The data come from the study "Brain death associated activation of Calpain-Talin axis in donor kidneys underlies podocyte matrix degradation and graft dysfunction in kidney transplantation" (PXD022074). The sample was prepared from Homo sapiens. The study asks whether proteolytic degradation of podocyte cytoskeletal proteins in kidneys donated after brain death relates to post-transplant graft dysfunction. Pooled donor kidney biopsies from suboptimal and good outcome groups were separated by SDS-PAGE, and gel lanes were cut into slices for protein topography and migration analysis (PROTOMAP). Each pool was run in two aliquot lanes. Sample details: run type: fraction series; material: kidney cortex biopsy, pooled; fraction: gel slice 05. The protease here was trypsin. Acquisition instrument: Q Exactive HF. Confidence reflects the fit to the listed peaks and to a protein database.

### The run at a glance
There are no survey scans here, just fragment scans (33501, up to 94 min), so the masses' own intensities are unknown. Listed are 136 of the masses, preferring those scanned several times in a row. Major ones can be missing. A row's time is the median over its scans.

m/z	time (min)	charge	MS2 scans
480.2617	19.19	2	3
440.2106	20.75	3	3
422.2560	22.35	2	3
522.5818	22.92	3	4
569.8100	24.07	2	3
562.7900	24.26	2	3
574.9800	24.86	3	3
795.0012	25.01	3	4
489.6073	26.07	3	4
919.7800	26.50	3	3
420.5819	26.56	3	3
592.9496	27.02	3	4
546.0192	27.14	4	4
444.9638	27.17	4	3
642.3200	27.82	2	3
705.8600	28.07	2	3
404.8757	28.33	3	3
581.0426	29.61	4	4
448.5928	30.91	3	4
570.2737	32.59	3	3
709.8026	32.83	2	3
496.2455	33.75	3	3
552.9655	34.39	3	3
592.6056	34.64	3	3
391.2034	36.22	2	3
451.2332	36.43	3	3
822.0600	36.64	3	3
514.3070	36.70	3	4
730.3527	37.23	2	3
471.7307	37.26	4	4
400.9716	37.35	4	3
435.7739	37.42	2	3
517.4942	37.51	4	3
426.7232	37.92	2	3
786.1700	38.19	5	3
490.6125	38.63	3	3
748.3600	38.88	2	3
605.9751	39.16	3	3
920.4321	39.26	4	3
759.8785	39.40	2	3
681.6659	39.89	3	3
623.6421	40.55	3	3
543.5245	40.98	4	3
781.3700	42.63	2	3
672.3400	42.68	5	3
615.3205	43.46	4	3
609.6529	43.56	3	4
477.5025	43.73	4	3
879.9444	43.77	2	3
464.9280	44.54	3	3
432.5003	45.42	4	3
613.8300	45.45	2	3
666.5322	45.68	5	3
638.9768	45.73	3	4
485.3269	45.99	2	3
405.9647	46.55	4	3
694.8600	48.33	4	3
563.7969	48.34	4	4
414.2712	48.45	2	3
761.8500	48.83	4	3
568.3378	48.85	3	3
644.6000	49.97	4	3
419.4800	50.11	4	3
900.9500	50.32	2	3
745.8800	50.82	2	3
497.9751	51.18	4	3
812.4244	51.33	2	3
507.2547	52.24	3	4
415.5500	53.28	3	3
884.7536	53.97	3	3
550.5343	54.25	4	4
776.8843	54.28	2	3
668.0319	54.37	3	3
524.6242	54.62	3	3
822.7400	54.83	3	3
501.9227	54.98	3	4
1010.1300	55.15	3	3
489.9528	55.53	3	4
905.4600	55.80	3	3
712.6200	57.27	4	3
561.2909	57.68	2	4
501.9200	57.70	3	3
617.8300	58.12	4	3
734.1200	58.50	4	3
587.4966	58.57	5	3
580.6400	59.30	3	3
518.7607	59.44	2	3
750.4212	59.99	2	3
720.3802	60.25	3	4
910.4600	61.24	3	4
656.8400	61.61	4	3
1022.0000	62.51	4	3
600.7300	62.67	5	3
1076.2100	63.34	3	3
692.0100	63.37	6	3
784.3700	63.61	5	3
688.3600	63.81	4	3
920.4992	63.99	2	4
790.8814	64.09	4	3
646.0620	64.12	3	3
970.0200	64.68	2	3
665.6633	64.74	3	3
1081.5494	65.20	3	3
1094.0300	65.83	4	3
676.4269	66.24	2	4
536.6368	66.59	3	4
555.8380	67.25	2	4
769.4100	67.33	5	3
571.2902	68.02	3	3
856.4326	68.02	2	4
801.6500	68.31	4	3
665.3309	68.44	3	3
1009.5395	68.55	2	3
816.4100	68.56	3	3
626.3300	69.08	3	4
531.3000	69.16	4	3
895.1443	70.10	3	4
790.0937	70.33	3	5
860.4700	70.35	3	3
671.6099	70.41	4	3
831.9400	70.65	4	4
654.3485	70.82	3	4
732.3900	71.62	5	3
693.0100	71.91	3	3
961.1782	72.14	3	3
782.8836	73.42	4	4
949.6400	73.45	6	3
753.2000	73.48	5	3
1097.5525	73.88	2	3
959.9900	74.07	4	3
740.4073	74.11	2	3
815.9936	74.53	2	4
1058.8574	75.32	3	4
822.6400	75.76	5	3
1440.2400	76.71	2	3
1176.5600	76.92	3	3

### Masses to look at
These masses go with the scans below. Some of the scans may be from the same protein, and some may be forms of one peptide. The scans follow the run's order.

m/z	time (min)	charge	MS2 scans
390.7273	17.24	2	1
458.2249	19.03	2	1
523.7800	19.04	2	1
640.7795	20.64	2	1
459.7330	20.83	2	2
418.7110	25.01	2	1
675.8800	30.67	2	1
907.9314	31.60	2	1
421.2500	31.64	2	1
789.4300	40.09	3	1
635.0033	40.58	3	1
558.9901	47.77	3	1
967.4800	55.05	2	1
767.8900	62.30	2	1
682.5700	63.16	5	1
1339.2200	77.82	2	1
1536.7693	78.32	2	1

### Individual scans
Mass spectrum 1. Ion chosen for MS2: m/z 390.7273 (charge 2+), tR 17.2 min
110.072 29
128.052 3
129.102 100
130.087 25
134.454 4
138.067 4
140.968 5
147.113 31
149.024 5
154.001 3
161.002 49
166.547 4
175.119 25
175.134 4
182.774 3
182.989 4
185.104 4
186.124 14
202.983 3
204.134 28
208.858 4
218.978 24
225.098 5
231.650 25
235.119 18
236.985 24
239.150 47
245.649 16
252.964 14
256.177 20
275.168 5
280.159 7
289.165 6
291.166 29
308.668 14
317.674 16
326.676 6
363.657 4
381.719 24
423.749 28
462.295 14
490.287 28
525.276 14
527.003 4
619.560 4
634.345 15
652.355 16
Hits: {"VRPHSGK": "highly likely"}
From: FYVE, RhoGEF and PH domain-containing protein 5 (FGD5, Q6ZNL6)
Explained peaks:
* 147.11 = y1
* 204.13 = y2
* 291.17 = y3
* 525.28 = y5
* 256.18 = b2
* 490.29 = b4
* 245.65 = b4^2
* 289.17 = b5^2
* 634.35 = b6
* 317.67 = b6^2
* 129.10 = y1-H2O
* 130.09 = y1-NH3
* 186.12 = y2-H2O
* 239.15 = b2-NH3
* 280.16 = b5-H2O^2
* 308.67 = b6-H2O^2
* 462.30 = a4
* 381.72 = prec-H2O^2
* 225.10 = internal-HS
* 235.12 = internal-PH
* 110.07 = Imm-H

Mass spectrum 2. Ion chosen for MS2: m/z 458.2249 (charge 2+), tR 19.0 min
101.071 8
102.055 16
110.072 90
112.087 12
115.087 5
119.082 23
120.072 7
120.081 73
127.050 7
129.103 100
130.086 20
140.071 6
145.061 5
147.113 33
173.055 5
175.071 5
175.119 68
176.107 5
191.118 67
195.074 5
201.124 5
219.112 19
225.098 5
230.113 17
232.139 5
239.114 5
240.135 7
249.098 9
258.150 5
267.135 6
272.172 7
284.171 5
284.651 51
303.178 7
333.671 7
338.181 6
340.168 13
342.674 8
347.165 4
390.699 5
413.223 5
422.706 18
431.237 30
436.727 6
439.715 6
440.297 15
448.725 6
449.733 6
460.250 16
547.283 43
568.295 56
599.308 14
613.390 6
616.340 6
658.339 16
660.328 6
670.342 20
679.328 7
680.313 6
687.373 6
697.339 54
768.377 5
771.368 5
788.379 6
Hits: {"AFEHQQR": "almost certain"}
From: ATP-binding cassette sub-family C member 2 (ABCC2, Q92887)
Explained peaks:
* 175.12 = y1
* 303.18 = y2
* 431.24 = y3
* 568.30 = y4
* 284.65 = y4^2
* 697.34 = y5
* 422.71 = y6^2
* 219.11 = b2
* 413.22 = y3-H2O
* 679.33 = y5-H2O
* 680.31 = y5-NH3
* 340.17 = y5-H2O^2
* 191.12 = a2
* 101.07 = Imm-Q
* 102.06 = Imm-E
* 110.07 = Imm-H
* 112.09 = Imm-R-NH3
* 120.08 = Imm-F

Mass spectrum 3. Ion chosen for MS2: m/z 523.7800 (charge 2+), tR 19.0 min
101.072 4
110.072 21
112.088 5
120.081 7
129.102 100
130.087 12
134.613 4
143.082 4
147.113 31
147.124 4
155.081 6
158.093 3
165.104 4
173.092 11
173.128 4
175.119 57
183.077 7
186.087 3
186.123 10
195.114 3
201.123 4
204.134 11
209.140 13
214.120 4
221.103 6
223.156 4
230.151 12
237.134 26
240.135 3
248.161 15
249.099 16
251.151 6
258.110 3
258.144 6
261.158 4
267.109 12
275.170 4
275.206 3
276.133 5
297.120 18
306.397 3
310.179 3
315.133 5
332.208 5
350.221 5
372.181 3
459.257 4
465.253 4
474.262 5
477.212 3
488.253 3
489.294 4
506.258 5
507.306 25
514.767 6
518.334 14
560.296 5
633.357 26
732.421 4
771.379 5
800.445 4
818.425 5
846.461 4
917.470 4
Hits: {"EANVDAATKK": "almost certain"}
From: Ankyrin-3 (ANK3, Q12955)
Explained peaks:
* 147.11 = y1
* 275.21 = y2
* 518.33 = y5
* 633.36 = y6
* 732.42 = y7
* 846.46 = y8
* 459.26 = y9^2
* 315.13 = b3
* 129.10 = y1-H2O
* 130.09 = y1-NH3
* 251.15 = y5-NH3^2
* 183.08 = b2-H2O
* 297.12 = b3-H2O
* 173.09 = a2
* 514.77 = prec-H2O^2
* 258.11 = internal-DAA

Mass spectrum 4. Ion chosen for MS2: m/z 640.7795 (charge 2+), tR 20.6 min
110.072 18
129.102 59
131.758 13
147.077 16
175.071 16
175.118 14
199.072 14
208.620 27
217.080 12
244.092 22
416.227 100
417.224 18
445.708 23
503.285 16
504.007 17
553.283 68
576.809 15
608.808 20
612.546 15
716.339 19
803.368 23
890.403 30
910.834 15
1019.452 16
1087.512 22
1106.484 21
Hits: {"SSSESSYHGPSR": "almost certain"}
From: FYVE, RhoGEF and PH domain-containing protein 5 (FGD5, Q6ZNL6)
Explained peaks:
* 175.12 = y1
* 416.23 = y4
* 553.28 = y5
* 716.34 = y6
* 803.37 = y7
* 890.40 = y8
* 445.71 = y8^2
* 1019.45 = y9
* 1106.48 = y10
* 175.07 = b2
* 244.09 = b3-H2O
* 147.08 = a2
* 199.07 = internal-SE-H2O
* 217.08 = internal-SE
* 110.07 = Imm-H

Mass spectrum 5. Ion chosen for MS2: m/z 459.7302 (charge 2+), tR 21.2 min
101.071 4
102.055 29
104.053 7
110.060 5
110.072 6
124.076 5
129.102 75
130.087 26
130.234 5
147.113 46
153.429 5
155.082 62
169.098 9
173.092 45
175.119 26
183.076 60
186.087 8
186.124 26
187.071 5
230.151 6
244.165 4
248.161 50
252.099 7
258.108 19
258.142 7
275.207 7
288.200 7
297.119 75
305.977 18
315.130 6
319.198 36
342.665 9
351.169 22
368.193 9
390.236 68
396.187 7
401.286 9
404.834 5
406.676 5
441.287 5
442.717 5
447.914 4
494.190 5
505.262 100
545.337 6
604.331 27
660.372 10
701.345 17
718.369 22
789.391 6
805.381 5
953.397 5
Against scan 3, this peptide measures about 128.10 Da lighter. Recurring here: that scan's b3 and y1. Shifted by that mass: scan 3's y5 to 390.24 (y4 here), y6 to 505.26 (y5 here), y7 to 604.33 (y6 here), y8 to 718.37 (y7 here).
Hits: {"EANVDAATK": "almost certain"}
From: Ankyrin-3 (ANK3, Q12955)
Explained peaks:
* 147.11 = y1
* 248.16 = y2
* 319.20 = y3
* 390.24 = y4
* 505.26 = y5
* 604.33 = y6
* 718.37 = y7
* 315.13 = b3
* 129.10 = y1-H2O
* 130.09 = y1-NH3
* 230.15 = y2-H2O
* 701.35 = y7-NH3
* 183.08 = b2-H2O
* 297.12 = b3-H2O
* 396.19 = b4-H2O
* 102.06 = a1
* 173.09 = a2
* 186.09 = internal-AN
* 187.07 = internal-DA
* 258.11 = internal-DAA

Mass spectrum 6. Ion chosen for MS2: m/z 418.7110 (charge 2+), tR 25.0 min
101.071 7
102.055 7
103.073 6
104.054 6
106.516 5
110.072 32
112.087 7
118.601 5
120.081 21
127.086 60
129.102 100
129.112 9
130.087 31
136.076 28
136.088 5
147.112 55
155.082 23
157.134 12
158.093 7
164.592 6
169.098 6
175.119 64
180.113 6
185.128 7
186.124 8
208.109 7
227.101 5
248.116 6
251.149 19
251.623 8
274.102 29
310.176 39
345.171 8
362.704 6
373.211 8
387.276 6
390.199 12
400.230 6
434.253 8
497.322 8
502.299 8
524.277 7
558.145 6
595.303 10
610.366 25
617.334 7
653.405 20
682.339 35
Hits: {"GPSADVYK": "almost certain"}
From: Protein mono-ADP-ribosyltransferase PARP14 (PARP14, Q460N5)
Explained peaks:
* 147.11 = y1
* 310.18 = y2
* 595.30 = y5
* 682.34 = y6
* 390.20 = y7^2
* 155.08 = b2
* 129.10 = y1-H2O
* 130.09 = y1-NH3
* 127.09 = a2
* 274.10 = internal-SAD
* 136.08 = Imm-Y

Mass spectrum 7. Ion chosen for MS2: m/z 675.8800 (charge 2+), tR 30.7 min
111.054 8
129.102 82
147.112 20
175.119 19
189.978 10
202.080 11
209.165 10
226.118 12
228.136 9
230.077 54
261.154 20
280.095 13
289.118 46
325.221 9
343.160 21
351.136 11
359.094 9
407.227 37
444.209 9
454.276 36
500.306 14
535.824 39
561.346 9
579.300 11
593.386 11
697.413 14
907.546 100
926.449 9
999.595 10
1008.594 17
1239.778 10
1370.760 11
Hits: {"NDITPLHVASKR": "highly likely"}
From: Ankyrin-3 (ANK3, Q12955)
Explained peaks:
* 175.12 = y1
* 697.41 = y6
* 907.55 = y8
* 454.28 = y8^2
* 1008.59 = y9
* 561.35 = y10^2
* 230.08 = b2
* 343.16 = b3
* 444.21 = b4
* 202.08 = a2

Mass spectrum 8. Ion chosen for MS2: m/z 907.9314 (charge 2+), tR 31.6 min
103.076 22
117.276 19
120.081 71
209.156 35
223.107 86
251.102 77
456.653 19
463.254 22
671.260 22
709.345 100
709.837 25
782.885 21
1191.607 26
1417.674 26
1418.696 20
Hits: {"SYFPESQNDVGKQSTK": "highly likely"}
From: Ankyrin-3 (ANK3, Q12955)
Explained peaks:
* 463.25 = y4
* 1191.61 = y11
* 1417.67 = y13
* 709.35 = y13^2
* 782.89 = y14^2
* 251.10 = b2
* 223.11 = a2
* 671.26 = internal-PESQND
* 120.08 = Imm-F

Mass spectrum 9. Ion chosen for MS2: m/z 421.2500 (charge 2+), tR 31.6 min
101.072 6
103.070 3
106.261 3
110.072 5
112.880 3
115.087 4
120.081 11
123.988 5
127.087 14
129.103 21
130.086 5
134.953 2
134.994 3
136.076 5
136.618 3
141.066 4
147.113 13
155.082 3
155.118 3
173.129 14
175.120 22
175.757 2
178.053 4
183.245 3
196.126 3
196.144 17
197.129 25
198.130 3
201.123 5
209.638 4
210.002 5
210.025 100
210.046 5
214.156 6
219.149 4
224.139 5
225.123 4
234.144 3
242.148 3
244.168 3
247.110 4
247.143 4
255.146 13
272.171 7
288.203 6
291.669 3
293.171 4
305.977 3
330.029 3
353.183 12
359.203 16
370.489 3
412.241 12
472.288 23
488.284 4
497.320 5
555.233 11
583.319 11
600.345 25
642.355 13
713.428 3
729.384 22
Hits: {"QLQLSPR": "almost certain"}
From: Protein mono-ADP-ribosyltransferase PARP14 (PARP14, Q460N5)
Explained peaks:
* 175.12 = y1
* 272.17 = y2
* 359.20 = y3
* 472.29 = y4
* 600.35 = y5
* 713.43 = y6
* 242.15 = b2
* 255.15 = y2-NH3
* 583.32 = y5-NH3
* 291.67 = y5-H2O^2
* 224.14 = b2-H2O
* 225.12 = b2-NH3
* 353.18 = b3-NH3
* 101.07 = a1
* 214.16 = a2
* 412.24 = prec-H2O^2

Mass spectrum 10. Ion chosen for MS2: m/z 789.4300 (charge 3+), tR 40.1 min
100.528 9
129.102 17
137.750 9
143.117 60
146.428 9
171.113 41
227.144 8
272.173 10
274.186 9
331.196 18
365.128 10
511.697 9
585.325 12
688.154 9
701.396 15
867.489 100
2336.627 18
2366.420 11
Hits: unassigned

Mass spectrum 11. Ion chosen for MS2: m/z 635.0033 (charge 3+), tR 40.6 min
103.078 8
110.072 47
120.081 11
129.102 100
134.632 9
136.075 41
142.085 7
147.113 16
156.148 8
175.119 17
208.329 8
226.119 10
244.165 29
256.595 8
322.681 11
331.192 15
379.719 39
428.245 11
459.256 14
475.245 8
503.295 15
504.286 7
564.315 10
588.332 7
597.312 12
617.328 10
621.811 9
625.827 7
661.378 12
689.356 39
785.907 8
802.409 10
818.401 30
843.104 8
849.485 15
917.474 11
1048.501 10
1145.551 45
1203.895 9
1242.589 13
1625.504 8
Hits: {"HKLANPPPMVEGEGLASR": "almost certain"}
From: Ankyrin-3 (ANK3, Q12955)
Explained peaks:
* 175.12 = y1
* 503.30 = y5
* 689.36 = y7
* 818.40 = y8
* 917.47 = y9
* 1048.50 = y10
* 1145.55 = y11
* 621.81 = y12^2
* 661.38 = b6
* 331.19 = b6^2
* 379.72 = b7^2
* 428.25 = b8^2
* 785.91 = b15^2
* 322.68 = b6-NH3^2
* 110.07 = Imm-H

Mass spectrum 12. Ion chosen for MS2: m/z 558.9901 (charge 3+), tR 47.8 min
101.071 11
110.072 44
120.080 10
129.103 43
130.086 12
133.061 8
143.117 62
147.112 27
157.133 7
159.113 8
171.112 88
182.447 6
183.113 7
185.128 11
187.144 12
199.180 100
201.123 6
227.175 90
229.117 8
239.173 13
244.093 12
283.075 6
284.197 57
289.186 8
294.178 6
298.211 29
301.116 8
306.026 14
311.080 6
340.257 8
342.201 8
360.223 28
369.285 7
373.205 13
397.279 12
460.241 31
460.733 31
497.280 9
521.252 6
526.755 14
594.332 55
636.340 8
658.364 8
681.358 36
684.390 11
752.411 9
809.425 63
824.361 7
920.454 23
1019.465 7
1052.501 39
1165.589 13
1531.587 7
Hits: {"VALLLLDQGASPHAAAK": "almost certain"}
From: Ankyrin-3 (ANK3, Q12955)
Explained peaks:
* 147.11 = y1
* 289.19 = y3
* 360.22 = y4
* 497.28 = y5
* 594.33 = y6
* 681.36 = y7
* 752.41 = y8
* 809.43 = y9
* 1052.50 = y11
* 526.76 = y11^2
* 1165.59 = y12
* 171.11 = b2
* 284.20 = b3
* 397.28 = b4
* 658.36 = b13^2
* 129.10 = y1-H2O
* 130.09 = y1-NH3
* 201.12 = y2-NH3
* 920.45 = y10-NH3
* 460.24 = y10-H2O^2
* 460.73 = y10-NH3^2
* 143.12 = a2
* 369.29 = a4
* 157.13 = internal-AL-CO
* 185.13 = internal-AL
* 199.18 = internal-LL-CO
* 227.18 = internal-LL
* 229.12 = internal-LD
* 244.09 = internal-DQ
* 298.21 = internal-ALL
* 340.26 = internal-LLL
* 342.20 = internal-LLD
* 101.07 = Imm-Q
* 110.07 = Imm-H

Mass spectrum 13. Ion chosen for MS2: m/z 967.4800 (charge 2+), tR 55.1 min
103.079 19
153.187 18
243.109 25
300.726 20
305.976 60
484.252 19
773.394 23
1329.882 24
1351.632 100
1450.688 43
Hits: {"GGQQLVFNFYSFKENR": "about even"}
From: Ankyrin-3 (ANK3, Q12955), if the peptide is right
Explained peaks:
* 1351.63 = y10
* 1450.69 = y11
* 243.11 = b3
* 484.25 = b5
* 773.39 = y12-H2O^2

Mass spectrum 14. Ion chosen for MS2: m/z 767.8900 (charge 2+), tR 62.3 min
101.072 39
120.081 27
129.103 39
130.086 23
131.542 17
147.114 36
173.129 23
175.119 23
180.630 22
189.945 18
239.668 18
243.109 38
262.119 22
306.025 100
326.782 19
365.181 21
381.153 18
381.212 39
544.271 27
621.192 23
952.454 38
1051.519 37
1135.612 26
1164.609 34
Hits: {"GGQQLVFNFYSFK": "almost certain"}
From: Ankyrin-3 (ANK3, Q12955)
Explained peaks:
* 147.11 = y1
* 381.21 = y3
* 544.27 = y4
* 952.45 = y7
* 1051.52 = y8
* 1164.61 = y9
* 243.11 = b3
* 129.10 = y1-H2O
* 130.09 = y1-NH3
* 262.12 = internal-FN
* 101.07 = Imm-Q
* 120.08 = Imm-F

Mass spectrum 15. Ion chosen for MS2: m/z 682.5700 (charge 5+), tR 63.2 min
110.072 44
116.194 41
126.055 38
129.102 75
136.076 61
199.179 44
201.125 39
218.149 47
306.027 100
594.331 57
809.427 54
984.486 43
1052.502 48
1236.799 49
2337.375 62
Hits: {"SGLTPLHVAAHYDNQKVALLLLDQGASPHAAAK with an M+2 precursor": "less likely", "SGLTPLHVAAHYDN[Deamidated]QKVALLLLDQGASPHAAAK with an M+1 precursor": "less likely"}
A deamidated peptide is hard to tell from a heavier isotope of the unmodified one.
From: Ankyrin-3 (ANK3, Q12955), if the peptide is right
Explained peaks (first sequence):
* 218.15 = y2
* 594.33 = y6
* 809.43 = y9
* 1052.50 = y11
* 129.10 = y1-H2O
* 201.13 = y2-NH3
* 110.07 = Imm-H
* 136.08 = Imm-Y

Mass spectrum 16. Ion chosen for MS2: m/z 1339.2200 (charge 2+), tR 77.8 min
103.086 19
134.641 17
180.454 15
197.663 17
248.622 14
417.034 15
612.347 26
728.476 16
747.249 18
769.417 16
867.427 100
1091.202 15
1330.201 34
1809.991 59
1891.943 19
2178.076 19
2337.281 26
Hits: {"INRIDIVTLLEGPIFDYGNISGTR with an M+1 precursor": "about even"}
From: Ankyrin-3 (ANK3, Q12955), if the peptide is right
Explained peaks:
* 867.43 = y8
* 612.35 = b5
* 1809.99 = b16
* 1330.20 = prec-NH3^2

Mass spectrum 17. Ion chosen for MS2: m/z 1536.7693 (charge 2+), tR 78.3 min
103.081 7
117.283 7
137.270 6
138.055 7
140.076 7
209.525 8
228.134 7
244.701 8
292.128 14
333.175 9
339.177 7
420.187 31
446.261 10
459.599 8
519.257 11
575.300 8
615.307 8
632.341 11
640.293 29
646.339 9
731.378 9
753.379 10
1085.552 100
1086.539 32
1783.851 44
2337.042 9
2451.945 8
Hits: {"YQQVLEAC[Carbamidomethyl]ALLPDLEMLPGGDLAEIGEK": "highly likely"}
From: ATP-binding cassette sub-family C member 2 (ABCC2, Q92887)
Explained peaks:
* 333.18 = y3
* 446.26 = y4
* 575.30 = y5
* 646.34 = y6
* 1085.55 = y11
* 1783.85 = y17
* 292.13 = b2
* 420.19 = b3
* 519.26 = b4
* 632.34 = b5
* 615.31 = b5-NH3
* 228.13 = internal-QV

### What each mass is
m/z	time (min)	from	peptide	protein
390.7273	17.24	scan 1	VRPHSGK	FGD5
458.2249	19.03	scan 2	AFEHQQR	ABCC2
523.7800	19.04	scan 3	EANVDAATKK	ANK3
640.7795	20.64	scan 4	SSSESSYHGPSR	FGD5
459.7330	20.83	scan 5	EANVDAATK	ANK3
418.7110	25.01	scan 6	GPSADVYK	PARP14
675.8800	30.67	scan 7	NDITPLHVASKR	ANK3
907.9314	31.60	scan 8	SYFPESQNDVGKQSTK	ANK3
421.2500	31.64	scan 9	QLQLSPR	PARP14
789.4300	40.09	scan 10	unlabelled	-
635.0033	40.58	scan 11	HKLANPPPMVEGEGLASR	ANK3
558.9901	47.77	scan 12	VALLLLDQGASPHAAAK	ANK3
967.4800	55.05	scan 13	GGQQLVFNFYSFKENR (uncertain)	ANK3, if the peptide is right
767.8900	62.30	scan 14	GGQQLVFNFYSFK	ANK3
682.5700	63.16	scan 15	SGLTPLHVAAHYDNQKVALLLLDQGASPHAAAK with an M+2 precursor (only a guess)	ANK3, if the peptide is right
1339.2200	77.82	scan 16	INRIDIVTLLEGPIFDYGNISGTR with an M+1 precursor (uncertain)	ANK3, if the peptide is right
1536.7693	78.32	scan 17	YQQVLEAC[Carbamidomethyl]ALLPDLEMLPGGDLAEIGEK	ABCC2

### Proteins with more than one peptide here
- Scans 1 and 4: 2 peptides of FYVE, RhoGEF and PH domain-containing protein 5 (FGD5, Q6ZNL6). These scans cover residues 482-488 and 680-691 of its 1462 residues.
- Scans 2 and 17: 2 peptides of ATP-binding cassette sub-family C member 2 (ABCC2, Q92887). These scans cover residues 730-757 and 1175-1181 of its 1545 residues.
- Scans 3, 5, 7, 8, 11, 12 and 14: 7 peptides of Ankyrin-3 (ANK3, Q12955). These scans cover residues 97-106, 267-278, 613-629, 1028-1045, 1379-1391 and 4265-4280 of its 4377 residues. Scans 13, 15 and 16 may belong here too.
- Scans 6 and 9: 2 peptides of Protein mono-ADP-ribosyltransferase PARP14 (PARP14, Q460N5). These scans cover residues 216-222 and 512-519 of its 1801 residues.